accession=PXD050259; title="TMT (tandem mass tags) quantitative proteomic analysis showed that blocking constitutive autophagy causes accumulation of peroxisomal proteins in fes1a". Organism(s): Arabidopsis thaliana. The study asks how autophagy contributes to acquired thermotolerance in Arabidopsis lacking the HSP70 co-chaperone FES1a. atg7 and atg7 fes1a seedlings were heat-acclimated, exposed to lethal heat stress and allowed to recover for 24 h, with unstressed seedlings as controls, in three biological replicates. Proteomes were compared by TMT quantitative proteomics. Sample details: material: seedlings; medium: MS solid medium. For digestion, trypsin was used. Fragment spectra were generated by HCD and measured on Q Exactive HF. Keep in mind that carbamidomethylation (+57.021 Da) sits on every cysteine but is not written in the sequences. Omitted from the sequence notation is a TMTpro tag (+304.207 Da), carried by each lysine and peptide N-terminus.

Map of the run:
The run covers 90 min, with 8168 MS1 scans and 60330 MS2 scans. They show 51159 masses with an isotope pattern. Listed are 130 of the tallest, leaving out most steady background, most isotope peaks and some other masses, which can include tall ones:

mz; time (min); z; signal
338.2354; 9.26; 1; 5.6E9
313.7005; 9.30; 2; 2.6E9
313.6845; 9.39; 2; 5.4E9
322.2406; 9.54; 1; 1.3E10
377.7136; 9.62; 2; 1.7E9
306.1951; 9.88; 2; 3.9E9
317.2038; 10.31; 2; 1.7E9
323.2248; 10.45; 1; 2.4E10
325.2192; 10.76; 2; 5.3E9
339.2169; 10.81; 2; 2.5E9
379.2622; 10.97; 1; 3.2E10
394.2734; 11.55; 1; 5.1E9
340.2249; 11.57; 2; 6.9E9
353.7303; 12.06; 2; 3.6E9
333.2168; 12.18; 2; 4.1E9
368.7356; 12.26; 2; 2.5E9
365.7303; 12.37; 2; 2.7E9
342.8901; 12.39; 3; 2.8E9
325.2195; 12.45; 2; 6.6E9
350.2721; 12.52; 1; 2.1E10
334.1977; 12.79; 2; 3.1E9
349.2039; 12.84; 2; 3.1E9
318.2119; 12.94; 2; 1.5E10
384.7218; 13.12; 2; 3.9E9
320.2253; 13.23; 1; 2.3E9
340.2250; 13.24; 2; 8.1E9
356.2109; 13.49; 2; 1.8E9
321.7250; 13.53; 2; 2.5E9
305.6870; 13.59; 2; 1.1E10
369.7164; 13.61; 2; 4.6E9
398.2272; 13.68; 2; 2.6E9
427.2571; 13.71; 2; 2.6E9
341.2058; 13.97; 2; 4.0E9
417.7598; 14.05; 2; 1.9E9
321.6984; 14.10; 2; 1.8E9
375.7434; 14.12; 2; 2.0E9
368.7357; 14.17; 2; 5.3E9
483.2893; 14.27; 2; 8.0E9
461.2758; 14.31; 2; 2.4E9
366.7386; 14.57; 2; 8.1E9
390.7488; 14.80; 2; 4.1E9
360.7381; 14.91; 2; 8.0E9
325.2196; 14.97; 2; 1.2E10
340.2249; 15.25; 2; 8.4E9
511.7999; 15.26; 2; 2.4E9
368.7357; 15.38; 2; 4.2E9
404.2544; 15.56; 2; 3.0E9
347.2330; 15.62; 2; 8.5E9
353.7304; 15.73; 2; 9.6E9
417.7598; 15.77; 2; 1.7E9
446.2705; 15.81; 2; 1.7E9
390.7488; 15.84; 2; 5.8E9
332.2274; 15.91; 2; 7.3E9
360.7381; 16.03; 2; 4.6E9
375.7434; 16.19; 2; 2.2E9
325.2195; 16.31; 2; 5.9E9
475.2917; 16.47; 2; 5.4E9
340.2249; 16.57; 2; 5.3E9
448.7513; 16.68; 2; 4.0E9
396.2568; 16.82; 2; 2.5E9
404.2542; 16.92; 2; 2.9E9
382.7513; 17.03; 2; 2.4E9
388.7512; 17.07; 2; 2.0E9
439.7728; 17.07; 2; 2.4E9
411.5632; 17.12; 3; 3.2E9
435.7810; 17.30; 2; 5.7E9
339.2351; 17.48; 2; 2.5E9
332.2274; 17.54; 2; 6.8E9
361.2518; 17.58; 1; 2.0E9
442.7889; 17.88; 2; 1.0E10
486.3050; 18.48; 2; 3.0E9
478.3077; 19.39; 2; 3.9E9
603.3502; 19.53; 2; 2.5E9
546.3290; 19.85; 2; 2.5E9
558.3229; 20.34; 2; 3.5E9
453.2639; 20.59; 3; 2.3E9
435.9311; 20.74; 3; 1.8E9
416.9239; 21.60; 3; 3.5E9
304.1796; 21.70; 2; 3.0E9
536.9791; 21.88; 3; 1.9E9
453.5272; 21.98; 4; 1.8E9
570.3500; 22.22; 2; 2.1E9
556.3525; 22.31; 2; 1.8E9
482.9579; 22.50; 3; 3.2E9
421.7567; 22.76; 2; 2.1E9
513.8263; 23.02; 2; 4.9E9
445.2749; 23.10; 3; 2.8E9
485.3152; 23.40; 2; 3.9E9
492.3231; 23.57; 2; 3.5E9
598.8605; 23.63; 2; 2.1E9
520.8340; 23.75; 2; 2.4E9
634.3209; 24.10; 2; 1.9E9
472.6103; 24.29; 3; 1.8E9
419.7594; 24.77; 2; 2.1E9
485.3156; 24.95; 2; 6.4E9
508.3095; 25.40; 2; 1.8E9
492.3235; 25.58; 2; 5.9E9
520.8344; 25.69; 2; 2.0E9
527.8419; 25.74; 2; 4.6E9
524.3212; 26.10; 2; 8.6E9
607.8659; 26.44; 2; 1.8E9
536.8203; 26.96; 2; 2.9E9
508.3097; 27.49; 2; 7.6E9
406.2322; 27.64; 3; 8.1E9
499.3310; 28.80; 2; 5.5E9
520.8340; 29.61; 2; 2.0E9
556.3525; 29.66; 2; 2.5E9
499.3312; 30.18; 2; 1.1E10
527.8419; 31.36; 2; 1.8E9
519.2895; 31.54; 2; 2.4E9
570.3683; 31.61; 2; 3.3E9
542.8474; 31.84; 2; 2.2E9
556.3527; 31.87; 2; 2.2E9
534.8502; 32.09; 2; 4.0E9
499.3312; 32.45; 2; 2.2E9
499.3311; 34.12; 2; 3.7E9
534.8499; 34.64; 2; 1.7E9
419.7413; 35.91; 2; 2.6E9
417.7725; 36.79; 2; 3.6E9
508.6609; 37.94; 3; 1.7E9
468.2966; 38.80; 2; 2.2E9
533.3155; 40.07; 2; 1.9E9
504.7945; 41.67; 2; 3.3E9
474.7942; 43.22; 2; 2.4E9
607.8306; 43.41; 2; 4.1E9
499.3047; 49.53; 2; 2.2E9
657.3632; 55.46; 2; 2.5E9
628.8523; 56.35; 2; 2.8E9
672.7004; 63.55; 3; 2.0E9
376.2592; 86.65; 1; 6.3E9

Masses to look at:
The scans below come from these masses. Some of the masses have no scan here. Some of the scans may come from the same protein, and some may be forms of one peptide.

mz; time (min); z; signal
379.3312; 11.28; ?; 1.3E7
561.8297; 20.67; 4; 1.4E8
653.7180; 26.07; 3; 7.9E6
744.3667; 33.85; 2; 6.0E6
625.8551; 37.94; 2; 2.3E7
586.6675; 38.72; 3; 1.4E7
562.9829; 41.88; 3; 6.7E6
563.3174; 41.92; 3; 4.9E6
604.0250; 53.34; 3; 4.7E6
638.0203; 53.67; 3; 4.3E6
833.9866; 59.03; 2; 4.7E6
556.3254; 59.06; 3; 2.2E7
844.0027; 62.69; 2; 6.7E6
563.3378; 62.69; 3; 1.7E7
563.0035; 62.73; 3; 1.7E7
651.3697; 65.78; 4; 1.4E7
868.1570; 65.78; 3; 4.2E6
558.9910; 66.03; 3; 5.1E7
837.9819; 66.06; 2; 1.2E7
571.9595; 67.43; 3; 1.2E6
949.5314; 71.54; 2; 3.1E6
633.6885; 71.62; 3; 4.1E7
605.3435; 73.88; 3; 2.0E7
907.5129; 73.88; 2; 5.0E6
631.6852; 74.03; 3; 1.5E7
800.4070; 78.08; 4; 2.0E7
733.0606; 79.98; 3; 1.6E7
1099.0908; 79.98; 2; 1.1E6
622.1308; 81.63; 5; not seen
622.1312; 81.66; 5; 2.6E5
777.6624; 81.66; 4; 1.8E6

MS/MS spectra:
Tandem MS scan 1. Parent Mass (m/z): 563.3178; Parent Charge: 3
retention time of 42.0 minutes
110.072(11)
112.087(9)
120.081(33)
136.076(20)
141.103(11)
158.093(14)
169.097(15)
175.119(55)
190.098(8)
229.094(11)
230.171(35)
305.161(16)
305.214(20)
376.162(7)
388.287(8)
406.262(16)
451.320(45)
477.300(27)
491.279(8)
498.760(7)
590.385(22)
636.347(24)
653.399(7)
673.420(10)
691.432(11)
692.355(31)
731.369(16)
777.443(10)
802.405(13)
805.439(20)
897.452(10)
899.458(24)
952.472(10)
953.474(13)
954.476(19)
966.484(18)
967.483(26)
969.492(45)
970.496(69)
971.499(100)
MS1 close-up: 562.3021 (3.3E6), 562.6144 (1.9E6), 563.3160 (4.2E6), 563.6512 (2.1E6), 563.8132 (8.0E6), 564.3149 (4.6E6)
Fragment matches: y1 at 175.119 | y7 at 731.369 | y8 at 802.405 | y9 at 899.458 | y10^2 at 498.760 | b1 at 406.262 | b2 at 477.300 | b3 at 590.385 | b4 at 691.432 | y1-NH3 at 158.093 | b4-H2O at 673.420 | immonium R-NH3 at 112.087 | intact tag at 305.214
Peptide: TALTPPASGSEVPR selected as M+1
Match confidence: 99%
From: Putative DNA-binding protein At1g48610 (At1g48610, Q94AD1)

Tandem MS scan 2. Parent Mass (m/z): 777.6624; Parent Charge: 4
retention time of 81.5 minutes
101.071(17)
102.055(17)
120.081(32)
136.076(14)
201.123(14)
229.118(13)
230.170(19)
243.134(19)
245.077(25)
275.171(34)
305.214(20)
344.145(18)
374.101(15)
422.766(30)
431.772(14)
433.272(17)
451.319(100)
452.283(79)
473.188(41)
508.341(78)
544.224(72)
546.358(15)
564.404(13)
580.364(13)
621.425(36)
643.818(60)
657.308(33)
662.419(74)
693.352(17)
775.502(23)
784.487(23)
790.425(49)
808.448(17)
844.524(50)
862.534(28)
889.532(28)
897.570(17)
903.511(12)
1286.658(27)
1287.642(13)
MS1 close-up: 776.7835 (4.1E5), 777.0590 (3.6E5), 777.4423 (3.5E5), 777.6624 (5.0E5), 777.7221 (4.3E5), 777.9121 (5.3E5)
Fragment matches: y1 at 451.319 | y2 at 580.364 | y4 at 808.448 | y8^2 at 643.818 | y9^2 at 693.352 | b1 at 452.283 | b3 at 662.419 | b4 at 775.502 | b5 at 862.534 | b5-H2O at 844.524 | internal IS at 201.123 | internal EV at 229.118 | internal LE at 243.134 | internal ED at 245.077 | immonium E at 102.055 | immonium F at 120.081 | intact tag at 305.214
Peptide: FPIISILEDM(+15.99)LEVPEDHNNEK selected as M+1
Match confidence: 90%
From: 17.6 kDa class II heat shock protein (HSP17.6, P29830)

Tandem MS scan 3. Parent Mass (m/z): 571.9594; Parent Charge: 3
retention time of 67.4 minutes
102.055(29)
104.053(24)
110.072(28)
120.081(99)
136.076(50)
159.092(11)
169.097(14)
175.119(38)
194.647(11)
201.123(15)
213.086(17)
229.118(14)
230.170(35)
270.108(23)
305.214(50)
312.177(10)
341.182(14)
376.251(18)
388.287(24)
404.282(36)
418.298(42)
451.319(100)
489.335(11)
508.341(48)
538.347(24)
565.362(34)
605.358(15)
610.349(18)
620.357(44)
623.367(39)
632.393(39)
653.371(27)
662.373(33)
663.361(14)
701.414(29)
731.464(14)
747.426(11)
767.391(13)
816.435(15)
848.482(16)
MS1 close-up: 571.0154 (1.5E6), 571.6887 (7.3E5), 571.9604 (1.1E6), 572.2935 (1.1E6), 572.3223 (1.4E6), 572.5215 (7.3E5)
Fragment matches: y1 at 175.119 | y2 at 312.177 | y4 at 538.347 | y5 at 653.371 | y6 at 816.435 | b1 at 404.282 | b3 at 620.357 | b4 at 767.391 | immonium M at 104.053 | immonium H at 110.072 | immonium Y at 136.076 | intact tag at 305.214
Peptide: VTDM(+15.99)MYDLIHR
Match confidence: 95%
From: Bifunctional aspartokinase/homoserine dehydrogenase 1, chloroplastic (AKHSDH1, Q9SA18)

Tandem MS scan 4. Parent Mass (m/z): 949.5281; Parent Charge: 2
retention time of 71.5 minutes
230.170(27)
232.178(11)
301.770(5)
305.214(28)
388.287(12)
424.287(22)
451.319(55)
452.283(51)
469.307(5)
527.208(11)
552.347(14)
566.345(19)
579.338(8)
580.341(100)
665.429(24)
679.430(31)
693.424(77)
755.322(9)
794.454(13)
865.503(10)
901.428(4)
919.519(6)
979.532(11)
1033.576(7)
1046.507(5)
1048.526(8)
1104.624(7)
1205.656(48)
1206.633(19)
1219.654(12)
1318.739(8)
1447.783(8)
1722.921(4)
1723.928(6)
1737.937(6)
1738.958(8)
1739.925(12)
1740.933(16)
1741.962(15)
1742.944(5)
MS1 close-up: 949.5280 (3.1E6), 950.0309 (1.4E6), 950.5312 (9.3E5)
Fragment matches: y1 at 451.319 | y2 at 566.345 | y3 at 679.430 | y4 at 794.454 | y6 at 979.532 | b1 at 452.283 | b2 at 580.341 | b3 at 693.424 | b5 at 919.519 | a1 at 424.287 | a2 at 552.347 | a3 at 665.429 | internal PENAD at 527.208 | intact tag at 305.214
Peptide: FQLPENADLDK
Match confidence: 99%
From: 17.6 kDa class II heat shock protein (HSP17.6, P29830)

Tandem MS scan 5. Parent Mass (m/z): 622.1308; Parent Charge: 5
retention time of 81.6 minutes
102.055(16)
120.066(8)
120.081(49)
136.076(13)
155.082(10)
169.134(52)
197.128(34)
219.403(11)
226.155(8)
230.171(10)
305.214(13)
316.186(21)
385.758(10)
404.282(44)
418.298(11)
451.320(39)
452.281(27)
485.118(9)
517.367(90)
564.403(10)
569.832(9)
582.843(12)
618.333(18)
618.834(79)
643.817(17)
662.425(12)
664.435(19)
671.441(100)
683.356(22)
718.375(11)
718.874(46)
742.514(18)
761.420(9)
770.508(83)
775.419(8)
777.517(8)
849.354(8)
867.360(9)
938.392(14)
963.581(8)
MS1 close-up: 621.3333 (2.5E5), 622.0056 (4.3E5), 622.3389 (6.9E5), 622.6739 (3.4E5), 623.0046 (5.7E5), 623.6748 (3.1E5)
Fragment matches: y1 at 451.320 | y8^2 at 643.817 | b1 at 452.281 | b3 at 662.425 | immonium E at 102.055 | immonium F at 120.081 | intact tag at 305.214
Peptide: FPIISILEDM(+15.99)LEVPEDHNNEK
Match confidence: 60%
Lower-ranked matches: anything else (40%)
From: 17.6 kDa class II heat shock protein (HSP17.6, P29830), if the peptide is right

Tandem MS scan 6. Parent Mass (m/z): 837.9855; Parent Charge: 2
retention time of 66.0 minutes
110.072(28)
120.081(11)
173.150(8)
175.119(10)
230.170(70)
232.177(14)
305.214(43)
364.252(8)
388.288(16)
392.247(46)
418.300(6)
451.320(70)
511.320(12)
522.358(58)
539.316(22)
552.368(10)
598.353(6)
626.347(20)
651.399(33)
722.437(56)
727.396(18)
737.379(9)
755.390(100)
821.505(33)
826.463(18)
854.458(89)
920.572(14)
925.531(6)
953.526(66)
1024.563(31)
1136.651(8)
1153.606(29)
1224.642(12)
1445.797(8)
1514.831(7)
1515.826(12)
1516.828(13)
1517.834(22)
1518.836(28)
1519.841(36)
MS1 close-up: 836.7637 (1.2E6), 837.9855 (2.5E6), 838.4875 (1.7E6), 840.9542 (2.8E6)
Fragment matches: y1 at 451.320 | y2 at 522.358 | y3 at 651.399 | y4 at 722.437 | y5 at 821.505 | y6 at 920.572 | y8 at 1136.651 | b1 at 392.247 | b2 at 539.316 | b3 at 626.347 | b4 at 755.390 | b5 at 854.458 | b6 at 953.526 | b7 at 1024.563 | b8 at 1153.606 | b9 at 1224.642 | b4-H2O at 737.379 | a1 at 364.252 | a2 at 511.320 | a3 at 598.353 | a4 at 727.396 | a5 at 826.463 | a6 at 925.531 | immonium F at 120.081 | intact tag at 305.214
Peptide: SFSEVVAEAK
Match confidence: 99%
From: Bifunctional aspartokinase/homoserine dehydrogenase 1, chloroplastic (AKHSDH1, Q9SA18)

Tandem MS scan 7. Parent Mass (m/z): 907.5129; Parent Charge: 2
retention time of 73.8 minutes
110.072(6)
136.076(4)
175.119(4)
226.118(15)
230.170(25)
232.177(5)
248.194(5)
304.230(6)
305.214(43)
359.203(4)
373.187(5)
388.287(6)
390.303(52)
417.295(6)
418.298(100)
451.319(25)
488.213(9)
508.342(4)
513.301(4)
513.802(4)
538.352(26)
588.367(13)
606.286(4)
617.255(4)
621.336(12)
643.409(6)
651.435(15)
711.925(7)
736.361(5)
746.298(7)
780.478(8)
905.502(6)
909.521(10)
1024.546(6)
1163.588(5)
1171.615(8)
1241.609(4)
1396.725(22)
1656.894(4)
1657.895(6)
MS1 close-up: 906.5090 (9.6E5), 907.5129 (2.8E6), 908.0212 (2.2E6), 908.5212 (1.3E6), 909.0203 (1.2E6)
Fragment matches: y1 at 451.319 | y2 at 538.352 | y3 at 651.435 | y4 at 780.478 | y5 at 909.521 | y6 at 1024.546 | y7 at 1171.615 | y9 at 1396.725 | b1 at 418.298 | b3 at 643.409 | b5 at 905.502 | b7 at 1163.588 | a1 at 390.303 | internal PQ at 226.118 | internal PQF at 373.187 | internal PQFD at 488.213 | internal PQFDE at 617.255 | internal PQFDEE at 746.298 | intact tag at 305.214
Peptide: LPQFDEELSK
Match confidence: 99%
From: Bifunctional aspartokinase/homoserine dehydrogenase 1, chloroplastic (AKHSDH1, Q9SA18)

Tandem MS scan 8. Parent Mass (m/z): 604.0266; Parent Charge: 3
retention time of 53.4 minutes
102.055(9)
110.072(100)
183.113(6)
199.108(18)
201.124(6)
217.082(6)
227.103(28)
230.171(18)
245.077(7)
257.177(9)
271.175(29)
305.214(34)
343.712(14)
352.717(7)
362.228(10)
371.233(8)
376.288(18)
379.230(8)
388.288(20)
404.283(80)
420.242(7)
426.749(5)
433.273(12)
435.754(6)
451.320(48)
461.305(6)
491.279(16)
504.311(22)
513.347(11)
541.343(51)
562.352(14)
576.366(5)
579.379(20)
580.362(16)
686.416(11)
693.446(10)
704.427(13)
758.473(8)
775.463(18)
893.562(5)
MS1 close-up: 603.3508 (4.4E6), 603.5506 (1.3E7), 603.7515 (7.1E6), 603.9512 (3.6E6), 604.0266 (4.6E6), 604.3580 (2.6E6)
Fragment matches: y1 at 451.320 | y2 at 579.379 | b1 at 433.273 | b2 at 504.311 | b4 at 704.427 | b5 at 775.463 | y2-NH3 at 562.352 | b4-H2O at 686.416 | immonium E at 102.055 | intact tag at 305.214
Peptide: QAVTAIDEVQK
Match confidence: 99%
From: Putative DNA-binding protein At1g48610 (At1g48610, Q94AD1)

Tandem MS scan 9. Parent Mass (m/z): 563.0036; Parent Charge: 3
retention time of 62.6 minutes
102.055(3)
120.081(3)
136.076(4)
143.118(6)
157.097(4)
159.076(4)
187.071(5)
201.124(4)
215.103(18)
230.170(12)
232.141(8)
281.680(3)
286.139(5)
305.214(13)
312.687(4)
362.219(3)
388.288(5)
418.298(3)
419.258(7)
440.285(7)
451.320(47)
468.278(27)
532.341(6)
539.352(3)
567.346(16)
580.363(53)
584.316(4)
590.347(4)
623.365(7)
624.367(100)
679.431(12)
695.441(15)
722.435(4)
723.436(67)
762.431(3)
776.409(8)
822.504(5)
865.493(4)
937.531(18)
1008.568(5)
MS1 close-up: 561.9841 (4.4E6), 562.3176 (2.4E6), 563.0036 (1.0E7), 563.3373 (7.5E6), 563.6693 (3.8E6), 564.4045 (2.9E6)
Fragment matches: y1 at 451.320 | y2 at 580.363 | y3 at 679.431 | y5 at 865.493 | b1 at 468.278 | b2 at 567.346 | b3 at 624.367 | b4 at 723.436 | b5 at 822.504 | b6 at 937.531 | b7 at 1008.568 | y2-H2O^2 at 281.680 | a1 at 440.285 | a2 at 539.352 | a4 at 695.441 | internal VG at 157.097 | internal DA-CO at 159.076 | internal DA at 187.071 | internal VD at 215.103 | internal VDA at 286.139 | immonium E at 102.055 | immonium Y at 136.076 | intact tag at 305.214
Peptide: YVGVVDAVEK
Match confidence: 99%
From: Bifunctional aspartokinase/homoserine dehydrogenase 1, chloroplastic (AKHSDH1, Q9SA18)

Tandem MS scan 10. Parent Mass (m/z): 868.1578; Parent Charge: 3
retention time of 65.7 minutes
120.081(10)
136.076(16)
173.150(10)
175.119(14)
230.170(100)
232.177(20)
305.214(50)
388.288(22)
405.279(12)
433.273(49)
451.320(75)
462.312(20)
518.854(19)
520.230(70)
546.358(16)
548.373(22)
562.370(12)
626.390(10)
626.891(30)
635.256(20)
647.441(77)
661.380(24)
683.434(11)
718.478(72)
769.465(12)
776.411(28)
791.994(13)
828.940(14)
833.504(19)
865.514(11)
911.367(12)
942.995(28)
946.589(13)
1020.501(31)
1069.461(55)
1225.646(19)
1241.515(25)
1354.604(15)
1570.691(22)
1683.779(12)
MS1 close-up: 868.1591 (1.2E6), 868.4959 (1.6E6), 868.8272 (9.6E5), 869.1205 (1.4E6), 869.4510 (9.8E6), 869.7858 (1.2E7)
Fragment matches: y1 at 451.320 | y3 at 647.441 | y4 at 718.478 | y5 at 833.504 | y6 at 946.589 | y9^2 at 791.994 | b1 at 433.273 | b2 at 546.358 | b3 at 661.380 | b4 at 776.411 | b9^2 at 828.940 | b11^2 at 942.995 | a1 at 405.279 | immonium F at 120.081 | intact tag at 305.214
Peptide: QIDDEDGFKLDAPVK
Match confidence: 99%
From: Bifunctional aspartokinase/homoserine dehydrogenase 1, chloroplastic (AKHSDH1, Q9SA18)

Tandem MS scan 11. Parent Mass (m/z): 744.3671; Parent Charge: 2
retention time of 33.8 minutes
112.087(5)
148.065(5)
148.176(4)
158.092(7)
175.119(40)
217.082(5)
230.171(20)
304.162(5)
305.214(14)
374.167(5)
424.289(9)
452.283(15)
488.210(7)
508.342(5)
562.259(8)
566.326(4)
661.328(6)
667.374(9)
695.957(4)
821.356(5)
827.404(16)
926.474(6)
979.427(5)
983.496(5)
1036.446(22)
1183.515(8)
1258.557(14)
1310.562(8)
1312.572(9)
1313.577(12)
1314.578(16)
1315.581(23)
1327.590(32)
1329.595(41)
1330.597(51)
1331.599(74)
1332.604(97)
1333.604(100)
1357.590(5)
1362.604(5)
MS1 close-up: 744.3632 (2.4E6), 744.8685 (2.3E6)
Fragment matches: y1 at 175.119 | y2 at 304.162 | y5 at 562.259 | y6 at 661.328 | y7 at 821.356 | y9 at 979.427 | y10 at 1036.446 | b1 at 452.283 | b3 at 566.326 | b4 at 667.374 | b5 at 827.404 | b6 at 926.474 | b7 at 983.496 | y1-NH3 at 158.092 | y3-NH3 at 374.167 | y4-NH3 at 488.210 | a1 at 424.289 | immonium R-NH3 at 112.087 | intact tag at 305.214
Peptide: FGGTCVGNSER
Match confidence: 99%
From: Bifunctional aspartokinase/homoserine dehydrogenase 1, chloroplastic (AKHSDH1, Q9SA18)

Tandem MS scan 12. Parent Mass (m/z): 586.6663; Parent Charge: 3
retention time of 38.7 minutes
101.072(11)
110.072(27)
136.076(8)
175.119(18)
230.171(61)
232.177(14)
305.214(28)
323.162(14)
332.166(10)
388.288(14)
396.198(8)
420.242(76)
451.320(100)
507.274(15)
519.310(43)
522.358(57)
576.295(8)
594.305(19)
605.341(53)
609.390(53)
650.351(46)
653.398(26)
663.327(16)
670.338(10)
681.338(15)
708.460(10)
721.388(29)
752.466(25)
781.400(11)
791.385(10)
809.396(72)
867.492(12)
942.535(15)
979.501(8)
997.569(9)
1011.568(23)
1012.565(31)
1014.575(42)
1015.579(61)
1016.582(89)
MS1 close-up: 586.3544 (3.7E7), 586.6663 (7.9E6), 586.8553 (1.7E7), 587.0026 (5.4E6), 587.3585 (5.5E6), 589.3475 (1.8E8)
Fragment matches: y1 at 451.320 | y2 at 522.358 | y3 at 609.390 | y4 at 708.460 | b2 at 507.274 | b3 at 594.305 | b4 at 681.338 | b5 at 809.396 | b7 at 979.501 | b3-H2O at 576.295 | b4-H2O at 663.327 | b5-H2O at 791.385 | a5 at 781.400 | immonium Q at 101.072 | intact tag at 305.214
Peptide: SDSSQIGAVSAK
Match confidence: 98%
From: Putative DNA-binding protein At1g48610 (At1g48610, Q94AD1)

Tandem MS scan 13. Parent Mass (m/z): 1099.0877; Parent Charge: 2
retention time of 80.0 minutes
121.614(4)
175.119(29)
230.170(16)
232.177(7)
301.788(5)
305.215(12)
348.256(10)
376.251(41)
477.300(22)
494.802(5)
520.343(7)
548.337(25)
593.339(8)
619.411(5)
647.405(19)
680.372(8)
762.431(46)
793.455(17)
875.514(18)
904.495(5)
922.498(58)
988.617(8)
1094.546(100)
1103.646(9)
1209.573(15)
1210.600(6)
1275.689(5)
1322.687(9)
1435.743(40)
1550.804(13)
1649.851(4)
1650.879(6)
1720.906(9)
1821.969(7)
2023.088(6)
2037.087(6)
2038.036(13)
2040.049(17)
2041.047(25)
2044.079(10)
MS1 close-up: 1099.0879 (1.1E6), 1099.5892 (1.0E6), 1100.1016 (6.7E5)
Fragment matches: y1 at 175.119 | y5 at 593.339 | y6 at 680.372 | y7 at 793.455 | y8 at 922.498 | y10 at 1094.546 | y11 at 1209.573 | y13 at 1435.743 | y15 at 1649.851 | b1 at 376.251 | b2 at 477.300 | b3 at 548.337 | b4 at 647.405 | b5 at 762.431 | b6 at 875.514 | y8-H2O at 904.495 | a1 at 348.256 | a3 at 520.343 | a4 at 619.411 | intact tag at 305.215
Peptide: ATAVDLLDGDELSSFLAR
Match confidence: 99%
From: Bifunctional aspartokinase/homoserine dehydrogenase 1, chloroplastic (AKHSDH1, Q9SA18)

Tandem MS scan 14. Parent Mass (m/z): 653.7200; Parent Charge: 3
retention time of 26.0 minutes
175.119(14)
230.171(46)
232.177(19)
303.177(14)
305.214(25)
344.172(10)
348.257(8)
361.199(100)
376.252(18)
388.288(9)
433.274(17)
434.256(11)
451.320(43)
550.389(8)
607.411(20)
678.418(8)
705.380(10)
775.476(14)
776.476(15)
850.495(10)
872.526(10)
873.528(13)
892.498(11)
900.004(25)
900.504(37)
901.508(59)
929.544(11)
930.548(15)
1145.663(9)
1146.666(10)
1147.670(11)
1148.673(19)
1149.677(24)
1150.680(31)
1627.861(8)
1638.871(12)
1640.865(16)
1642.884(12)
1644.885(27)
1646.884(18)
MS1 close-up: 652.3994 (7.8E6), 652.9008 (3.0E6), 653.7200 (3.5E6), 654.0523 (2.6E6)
Fragment matches: y1 at 451.320 | y2 at 550.389 | y3 at 607.411 | y5 at 850.495 | b1 at 434.256 | b7^2 at 705.380 | intact tag at 305.214
Peptide: ENKENEGVK
Match confidence: 90%
From: 17.6 kDa class II heat shock protein (HSP17.6, P29830)

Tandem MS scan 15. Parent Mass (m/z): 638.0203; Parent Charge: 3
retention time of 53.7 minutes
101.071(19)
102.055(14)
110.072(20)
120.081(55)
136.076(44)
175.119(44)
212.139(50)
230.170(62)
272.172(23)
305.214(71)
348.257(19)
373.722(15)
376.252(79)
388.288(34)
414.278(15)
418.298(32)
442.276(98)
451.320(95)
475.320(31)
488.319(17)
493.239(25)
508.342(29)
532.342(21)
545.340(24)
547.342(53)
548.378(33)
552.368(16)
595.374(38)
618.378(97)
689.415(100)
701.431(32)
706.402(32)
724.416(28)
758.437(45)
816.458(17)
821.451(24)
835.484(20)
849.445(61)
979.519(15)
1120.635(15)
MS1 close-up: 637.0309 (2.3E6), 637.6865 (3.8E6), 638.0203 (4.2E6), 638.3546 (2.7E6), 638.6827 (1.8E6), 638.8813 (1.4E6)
Fragment matches: y1 at 175.119 | y4 at 488.319 | y5 at 545.340 | y7 at 701.431 | y8 at 816.458 | y9 at 979.519 | b1 at 376.252 | b2 at 475.320 | b3 at 532.342 | a1 at 348.257 | immonium Q at 101.071 | immonium Y at 136.076 | intact tag at 305.214
Peptide: AVGSGQQYDGVGVLTR selected as M+1
Match confidence: 90%

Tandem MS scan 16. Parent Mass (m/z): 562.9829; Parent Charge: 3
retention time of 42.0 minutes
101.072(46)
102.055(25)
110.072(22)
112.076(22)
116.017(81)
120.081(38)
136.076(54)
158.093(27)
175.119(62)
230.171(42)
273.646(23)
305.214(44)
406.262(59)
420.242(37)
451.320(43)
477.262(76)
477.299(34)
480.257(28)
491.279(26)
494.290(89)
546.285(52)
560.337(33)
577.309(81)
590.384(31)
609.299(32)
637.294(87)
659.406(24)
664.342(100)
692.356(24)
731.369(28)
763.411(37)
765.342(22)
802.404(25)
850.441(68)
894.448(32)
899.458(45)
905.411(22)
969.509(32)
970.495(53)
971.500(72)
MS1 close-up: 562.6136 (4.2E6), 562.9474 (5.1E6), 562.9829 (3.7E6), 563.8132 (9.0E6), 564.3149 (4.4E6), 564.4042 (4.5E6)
Fragment matches: y1 at 175.119 | y7 at 731.369 | y8 at 802.404 | y9 at 899.458 | b1 at 406.262 | b2 at 477.299 | b3 at 590.384 | y1-NH3 at 158.093 | immonium E at 102.055 | intact tag at 305.214
Peptide: TALTPPASGSEVPR
Match confidence: 99%
From: Putative DNA-binding protein At1g48610 (At1g48610, Q94AD1)

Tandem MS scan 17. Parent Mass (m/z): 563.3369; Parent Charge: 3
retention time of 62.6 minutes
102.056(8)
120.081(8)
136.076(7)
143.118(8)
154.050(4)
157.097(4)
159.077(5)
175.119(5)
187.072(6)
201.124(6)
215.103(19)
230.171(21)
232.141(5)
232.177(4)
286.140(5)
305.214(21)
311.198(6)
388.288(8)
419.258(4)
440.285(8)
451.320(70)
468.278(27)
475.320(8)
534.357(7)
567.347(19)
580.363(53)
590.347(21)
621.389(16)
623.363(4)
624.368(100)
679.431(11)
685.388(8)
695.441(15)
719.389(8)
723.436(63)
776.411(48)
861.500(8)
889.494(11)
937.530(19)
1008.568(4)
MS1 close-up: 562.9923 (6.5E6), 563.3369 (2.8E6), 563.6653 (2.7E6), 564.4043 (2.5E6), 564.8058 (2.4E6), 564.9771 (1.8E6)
Fragment matches: y1 at 451.320 | y2 at 580.363 | y3 at 679.431 | b1 at 468.278 | b2 at 567.347 | b3 at 624.368 | b4 at 723.436 | b6 at 937.530 | b7 at 1008.568 | a1 at 440.285 | a4 at 695.441 | internal VG at 157.097 | internal DA-CO at 159.077 | internal DA at 187.072 | internal VD at 215.103 | internal VDA at 286.140 | immonium E at 102.056 | immonium Y at 136.076 | intact tag at 305.214
Peptide: YVGVVDAVEK selected as M+1
Match confidence: 99%
From: Bifunctional aspartokinase/homoserine dehydrogenase 1, chloroplastic (AKHSDH1, Q9SA18)

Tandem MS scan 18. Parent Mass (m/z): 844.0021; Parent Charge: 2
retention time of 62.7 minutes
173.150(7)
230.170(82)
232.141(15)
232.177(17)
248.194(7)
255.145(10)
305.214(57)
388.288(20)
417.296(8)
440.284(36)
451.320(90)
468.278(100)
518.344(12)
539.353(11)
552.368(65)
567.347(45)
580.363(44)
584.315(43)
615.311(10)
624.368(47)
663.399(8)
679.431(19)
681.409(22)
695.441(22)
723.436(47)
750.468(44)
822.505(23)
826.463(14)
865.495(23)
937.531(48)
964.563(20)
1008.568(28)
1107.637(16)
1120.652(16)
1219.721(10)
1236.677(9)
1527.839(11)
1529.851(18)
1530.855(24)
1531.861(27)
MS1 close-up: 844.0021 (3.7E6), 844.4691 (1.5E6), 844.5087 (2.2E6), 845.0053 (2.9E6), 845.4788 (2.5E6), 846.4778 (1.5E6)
The same neutral mass as scan 9, at another charge and at about the same time. Recurring here: scan 9's b4, b5, b6, b7, y1, y2, y3 and y5.
Fragment matches: y1 at 451.320 | y2 at 580.363 | y3 at 679.431 | y4 at 750.468 | y5 at 865.495 | y6 at 964.563 | y8 at 1120.652 | y9 at 1219.721 | b1 at 468.278 | b2 at 567.347 | b3 at 624.368 | b4 at 723.436 | b5 at 822.505 | b6 at 937.531 | b7 at 1008.568 | b8 at 1107.637 | b9 at 1236.677 | a1 at 440.284 | a2 at 539.353 | a4 at 695.441 | intact tag at 305.214
Peptide: YVGVVDAVEK
Match confidence: 99%
From: Bifunctional aspartokinase/homoserine dehydrogenase 1, chloroplastic (AKHSDH1, Q9SA18)

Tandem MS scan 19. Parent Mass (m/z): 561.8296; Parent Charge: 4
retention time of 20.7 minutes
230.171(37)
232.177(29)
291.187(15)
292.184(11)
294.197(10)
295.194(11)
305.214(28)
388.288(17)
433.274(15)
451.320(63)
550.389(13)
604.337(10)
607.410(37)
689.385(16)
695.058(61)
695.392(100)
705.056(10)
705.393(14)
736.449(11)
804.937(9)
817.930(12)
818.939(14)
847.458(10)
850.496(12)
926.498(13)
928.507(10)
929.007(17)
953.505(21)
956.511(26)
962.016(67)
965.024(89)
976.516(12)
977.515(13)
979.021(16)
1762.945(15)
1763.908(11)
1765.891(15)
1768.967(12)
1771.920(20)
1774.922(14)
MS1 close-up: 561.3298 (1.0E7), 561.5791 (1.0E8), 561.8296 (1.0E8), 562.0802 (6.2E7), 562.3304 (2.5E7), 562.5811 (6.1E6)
Fragment matches: y1 at 451.320 | y2 at 550.389 | y3 at 607.410 | y4 at 736.449 | y5 at 850.496 | b1 at 433.274 | b2^2 at 295.194 | b8^2 at 818.939 | b9^2 at 847.458 | intact tag at 305.214
Peptide: QRENKENEGVK selected as M+1
Match confidence: 99%
From: 17.6 kDa class II heat shock protein (HSP17.6, P29830)

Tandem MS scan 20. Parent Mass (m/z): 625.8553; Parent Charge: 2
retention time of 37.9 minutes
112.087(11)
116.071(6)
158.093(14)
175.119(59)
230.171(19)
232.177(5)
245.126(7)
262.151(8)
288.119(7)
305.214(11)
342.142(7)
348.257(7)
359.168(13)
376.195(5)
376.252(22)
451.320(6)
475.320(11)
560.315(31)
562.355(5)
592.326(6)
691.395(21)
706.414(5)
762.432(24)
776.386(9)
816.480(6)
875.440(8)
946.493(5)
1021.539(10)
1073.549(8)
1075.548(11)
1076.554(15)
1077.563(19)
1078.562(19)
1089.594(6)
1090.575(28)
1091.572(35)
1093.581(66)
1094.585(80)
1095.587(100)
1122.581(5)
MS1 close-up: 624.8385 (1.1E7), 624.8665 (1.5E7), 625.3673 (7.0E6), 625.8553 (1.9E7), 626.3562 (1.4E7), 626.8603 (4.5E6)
Fragment matches: y1 at 175.119 | y2 at 262.151 | y3 at 376.195 | y5 at 560.315 | y7 at 776.386 | b1 at 376.252 | b2 at 475.320 | b3 at 562.355 | b4 at 691.395 | b5 at 762.432 | y1-NH3 at 158.093 | y2-NH3 at 245.126 | y3-NH3 at 359.168 | a1 at 348.257 | internal SEA at 288.119 | immonium R-NH3 at 112.087 | intact tag at 305.214
Peptide: AVSEALNSR
Match confidence: 99%
From: Bifunctional aspartokinase/homoserine dehydrogenase 1, chloroplastic (AKHSDH1, Q9SA18)

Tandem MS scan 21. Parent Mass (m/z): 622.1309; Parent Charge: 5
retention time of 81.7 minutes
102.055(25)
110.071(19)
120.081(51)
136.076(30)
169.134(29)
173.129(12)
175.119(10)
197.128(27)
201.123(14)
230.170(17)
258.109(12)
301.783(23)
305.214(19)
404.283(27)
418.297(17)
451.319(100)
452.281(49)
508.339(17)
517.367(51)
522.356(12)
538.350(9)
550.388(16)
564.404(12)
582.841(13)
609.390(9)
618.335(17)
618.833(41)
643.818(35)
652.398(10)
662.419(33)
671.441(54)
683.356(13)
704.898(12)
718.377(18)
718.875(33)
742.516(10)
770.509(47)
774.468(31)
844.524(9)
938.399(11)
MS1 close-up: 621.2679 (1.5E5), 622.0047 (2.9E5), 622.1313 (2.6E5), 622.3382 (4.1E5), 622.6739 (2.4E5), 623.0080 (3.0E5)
Fragment matches: y1 at 451.319 | y8^2 at 643.818 | b1 at 452.281 | b3 at 662.419 | b5-H2O at 844.524 | immonium E at 102.055 | immonium H at 110.071 | immonium F at 120.081 | intact tag at 305.214
Peptide: FPIISILEDM(+15.99)LEVPEDHNNEK
Match confidence: 60%
Lower-ranked matches: anything else (40%)
From: 17.6 kDa class II heat shock protein (HSP17.6, P29830), if the peptide is right

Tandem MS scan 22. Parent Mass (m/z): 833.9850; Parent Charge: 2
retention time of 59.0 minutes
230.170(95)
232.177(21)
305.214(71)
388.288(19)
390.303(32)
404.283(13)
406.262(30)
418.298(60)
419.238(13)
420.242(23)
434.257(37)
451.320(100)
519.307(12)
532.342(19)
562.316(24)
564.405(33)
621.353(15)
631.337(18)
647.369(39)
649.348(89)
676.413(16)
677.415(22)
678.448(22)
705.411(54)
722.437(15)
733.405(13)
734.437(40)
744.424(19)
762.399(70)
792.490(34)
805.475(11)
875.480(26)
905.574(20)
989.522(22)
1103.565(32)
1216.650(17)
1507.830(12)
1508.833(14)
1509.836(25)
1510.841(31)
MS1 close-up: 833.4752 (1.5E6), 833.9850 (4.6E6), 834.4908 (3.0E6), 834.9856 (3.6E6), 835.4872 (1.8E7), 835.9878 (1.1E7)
Fragment matches: y1 at 451.320 | y2 at 564.405 | y3 at 678.448 | y4 at 792.490 | y5 at 905.574 | b1 at 418.298 | b2 at 532.342 | b3 at 647.369 | b4 at 762.399 | b5 at 875.480 | b6 at 989.522 | b7 at 1103.565 | b8 at 1216.650 | a1 at 390.303 | intact tag at 305.214
Peptide: LNDDINNLK
Match confidence: 99%
From: Bifunctional aspartokinase/homoserine dehydrogenase 1, chloroplastic (AKHSDH1, Q9SA18)

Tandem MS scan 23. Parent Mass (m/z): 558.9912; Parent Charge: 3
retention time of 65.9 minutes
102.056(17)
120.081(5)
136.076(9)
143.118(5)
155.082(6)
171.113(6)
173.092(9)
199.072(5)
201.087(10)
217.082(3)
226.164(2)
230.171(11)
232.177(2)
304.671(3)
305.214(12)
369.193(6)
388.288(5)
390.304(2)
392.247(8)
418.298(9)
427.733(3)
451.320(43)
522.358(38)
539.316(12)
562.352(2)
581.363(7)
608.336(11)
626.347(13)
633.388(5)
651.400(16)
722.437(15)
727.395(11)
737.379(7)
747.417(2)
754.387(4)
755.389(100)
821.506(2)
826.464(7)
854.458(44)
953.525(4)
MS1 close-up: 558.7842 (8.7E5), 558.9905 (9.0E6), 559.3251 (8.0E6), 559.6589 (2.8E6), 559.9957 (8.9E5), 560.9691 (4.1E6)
The same neutral mass as scan 6, at another charge and at about the same time. The peaks in common include that scan's b4, b5, b6, y1, y2, y3, y4 and y5.
Fragment matches: y1 at 451.320 | y1^2 at 226.164 | y2 at 522.358 | y3 at 651.400 | y4 at 722.437 | y5 at 821.506 | b1 at 392.247 | b2 at 539.316 | b3 at 626.347 | b4 at 755.389 | b5 at 854.458 | b6 at 953.525 | y3-H2O at 633.388 | b3-H2O at 608.336 | b4-H2O at 737.379 | a4 at 727.395 | a5 at 826.464 | internal VA-CO at 143.118 | internal VA at 171.113 | internal AE-CO at 173.092 | internal SE-H2O at 199.072 | internal AE at 201.087 | internal SE at 217.082 | immonium E at 102.056 | immonium F at 120.081 | intact tag at 305.214
Peptide: SFSEVVAEAK
Match confidence: 99%
From: Bifunctional aspartokinase/homoserine dehydrogenase 1, chloroplastic (AKHSDH1, Q9SA18)

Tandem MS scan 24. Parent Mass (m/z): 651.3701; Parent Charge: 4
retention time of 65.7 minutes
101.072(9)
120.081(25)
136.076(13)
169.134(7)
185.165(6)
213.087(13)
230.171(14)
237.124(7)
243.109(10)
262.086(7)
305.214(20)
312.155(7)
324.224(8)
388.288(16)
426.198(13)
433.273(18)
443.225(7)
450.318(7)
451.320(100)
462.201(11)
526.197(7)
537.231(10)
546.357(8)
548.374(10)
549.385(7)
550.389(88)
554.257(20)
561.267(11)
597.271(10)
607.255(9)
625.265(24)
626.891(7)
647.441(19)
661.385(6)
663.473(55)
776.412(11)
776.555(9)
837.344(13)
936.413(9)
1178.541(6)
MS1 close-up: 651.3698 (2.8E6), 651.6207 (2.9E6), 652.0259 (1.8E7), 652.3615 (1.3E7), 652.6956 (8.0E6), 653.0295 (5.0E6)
The same neutral mass as scan 10, in a different charge state and at about the same time. Recurring here: that scan's b1, b2, b3, b4, y1 and y3.
Fragment matches: y1 at 451.320 | y2 at 550.389 | y3 at 647.441 | y3^2 at 324.224 | b1 at 433.273 | b2 at 546.357 | b3 at 661.385 | b4 at 776.412 | immonium Q at 101.072 | immonium F at 120.081 | intact tag at 305.214
Peptide: QIDDEDGFKLDAPVK
Match confidence: 99%
From: Bifunctional aspartokinase/homoserine dehydrogenase 1, chloroplastic (AKHSDH1, Q9SA18)

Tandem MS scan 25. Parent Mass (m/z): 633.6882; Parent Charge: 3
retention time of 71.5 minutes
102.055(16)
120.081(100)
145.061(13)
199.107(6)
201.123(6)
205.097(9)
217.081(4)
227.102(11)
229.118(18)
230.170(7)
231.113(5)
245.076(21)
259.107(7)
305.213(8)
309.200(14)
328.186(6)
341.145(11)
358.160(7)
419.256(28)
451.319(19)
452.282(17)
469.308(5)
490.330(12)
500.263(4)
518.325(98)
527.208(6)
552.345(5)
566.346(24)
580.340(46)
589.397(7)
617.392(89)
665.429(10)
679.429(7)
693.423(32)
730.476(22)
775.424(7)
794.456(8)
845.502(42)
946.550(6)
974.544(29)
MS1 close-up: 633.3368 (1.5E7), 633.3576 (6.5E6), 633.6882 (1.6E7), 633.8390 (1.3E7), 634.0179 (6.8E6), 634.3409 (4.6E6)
Fragment matches: y1 at 451.319 | y2 at 566.346 | y3 at 679.429 | y4 at 794.456 | b1 at 452.282 | b2 at 580.340 | b3 at 693.423 | a2 at 552.345 | a3 at 665.429 | internal PEN at 341.145 | internal PENAD at 527.208 | immonium E at 102.055 | immonium F at 120.081 | intact tag at 305.213
Peptide: FQLPENADLDK selected as M+1
Match confidence: 90%
Lower-ranked matches: FQLPEN(+0.98)ADLDK (5%)
From: 17.6 kDa class II heat shock protein (HSP17.6, P29830)

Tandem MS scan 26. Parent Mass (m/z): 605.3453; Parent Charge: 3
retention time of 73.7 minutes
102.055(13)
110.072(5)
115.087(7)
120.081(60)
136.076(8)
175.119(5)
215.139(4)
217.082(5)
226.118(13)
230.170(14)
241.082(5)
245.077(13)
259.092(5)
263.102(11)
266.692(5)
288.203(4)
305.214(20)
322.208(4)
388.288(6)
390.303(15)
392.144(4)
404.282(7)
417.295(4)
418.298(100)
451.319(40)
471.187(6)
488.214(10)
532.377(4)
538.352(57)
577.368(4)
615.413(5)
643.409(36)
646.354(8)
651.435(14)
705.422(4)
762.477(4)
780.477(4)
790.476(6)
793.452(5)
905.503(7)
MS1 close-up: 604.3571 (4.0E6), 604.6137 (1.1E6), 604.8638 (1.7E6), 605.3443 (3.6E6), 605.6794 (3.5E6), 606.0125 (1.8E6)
Same neutral mass as scan 7, at another charge and at about the same time. Shared peaks include that scan's b1, b3, b5, y1, y2, y3 and y4.
Fragment matches: y1 at 451.319 | y2 at 538.352 | y3 at 651.435 | y4 at 780.477 | b1 at 418.298 | b3 at 643.409 | b4 at 790.476 | b5 at 905.503 | a1 at 390.303 | a3 at 615.413 | a4 at 762.477 | internal DE-CO at 217.082 | internal PQ at 226.118 | internal EE-H2O at 241.082 | internal DE at 245.077 | internal EE at 259.092 | internal FD at 263.102 | internal FDE at 392.144 | internal PQFD at 488.214 | immonium E at 102.055 | immonium F at 120.081 | intact tag at 305.214
Peptide: LPQFDEELSK
Match confidence: 99%
From: Bifunctional aspartokinase/homoserine dehydrogenase 1, chloroplastic (AKHSDH1, Q9SA18)

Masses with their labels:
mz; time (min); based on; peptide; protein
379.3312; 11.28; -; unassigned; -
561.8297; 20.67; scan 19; QRENKENEGVK selected as M+1; HSP17.6
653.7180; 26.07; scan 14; ENKENEGVK; HSP17.6
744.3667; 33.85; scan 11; FGGTCVGNSER; AKHSDH1
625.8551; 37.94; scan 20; AVSEALNSR; AKHSDH1
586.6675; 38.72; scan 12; SDSSQIGAVSAK; At1g48610
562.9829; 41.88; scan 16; TALTPPASGSEVPR; At1g48610
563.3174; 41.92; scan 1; TALTPPASGSEVPR selected as M+1; At1g48610
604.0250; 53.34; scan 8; QAVTAIDEVQK; At1g48610
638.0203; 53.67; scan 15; AVGSGQQYDGVGVLTR selected as M+1; -
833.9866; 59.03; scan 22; LNDDINNLK; AKHSDH1
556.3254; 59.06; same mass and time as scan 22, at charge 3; LNDDINNLK; AKHSDH1
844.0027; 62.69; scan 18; YVGVVDAVEK; AKHSDH1
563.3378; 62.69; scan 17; YVGVVDAVEK selected as M+1; AKHSDH1
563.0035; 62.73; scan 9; YVGVVDAVEK; AKHSDH1
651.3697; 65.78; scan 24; QIDDEDGFKLDAPVK; AKHSDH1
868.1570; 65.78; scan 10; QIDDEDGFKLDAPVK; AKHSDH1
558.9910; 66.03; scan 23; SFSEVVAEAK; AKHSDH1
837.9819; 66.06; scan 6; SFSEVVAEAK; AKHSDH1
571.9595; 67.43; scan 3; VTDM(+15.99)MYDLIHR; AKHSDH1
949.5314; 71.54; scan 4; FQLPENADLDK; HSP17.6
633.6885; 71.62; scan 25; FQLPENADLDK selected as M+1; HSP17.6
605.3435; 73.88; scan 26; LPQFDEELSK; AKHSDH1
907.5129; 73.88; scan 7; LPQFDEELSK; AKHSDH1
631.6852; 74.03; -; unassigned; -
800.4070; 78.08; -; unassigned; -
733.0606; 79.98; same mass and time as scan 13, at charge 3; ATAVDLLDGDELSSFLAR; AKHSDH1
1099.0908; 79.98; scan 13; ATAVDLLDGDELSSFLAR; AKHSDH1
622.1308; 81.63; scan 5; FPIISILEDM(+15.99)LEVPEDHNNEK (uncertain); HSP17.6, if the peptide is right
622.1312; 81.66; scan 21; FPIISILEDM(+15.99)LEVPEDHNNEK (uncertain); HSP17.6, if the peptide is right
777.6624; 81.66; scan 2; FPIISILEDM(+15.99)LEVPEDHNNEK selected as M+1; HSP17.6

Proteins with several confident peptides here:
- Scans 1, 8, 12 and 16: 3 peptides of Putative DNA-binding protein At1g48610 (At1g48610, Q94AD1). These scans cover residues 4-17, 56-67 and 197-207 of its 212 residues.
- Scans 2, 4, 14, 19 and 25: 4 peptides of 17.6 kDa class II heat shock protein (HSP17.6, P29830). These scans cover residues 6-26, 87-97 and 112-122 of its 155 residues. Scans 5 and 21 may belong here too.
- Scans 3, 6, 7, 9, 10, 11, 13, 17, 18, 20, 22, 23, 24 and 26: 9 peptides of Bifunctional aspartokinase/homoserine dehydrogenase 1, chloroplastic (AKHSDH1, Q9SA18). These scans cover residues 89-99, 125-135, 156-182, 380-394, 456-464, 741-750, 811-820 and 834-843 of its 911 residues.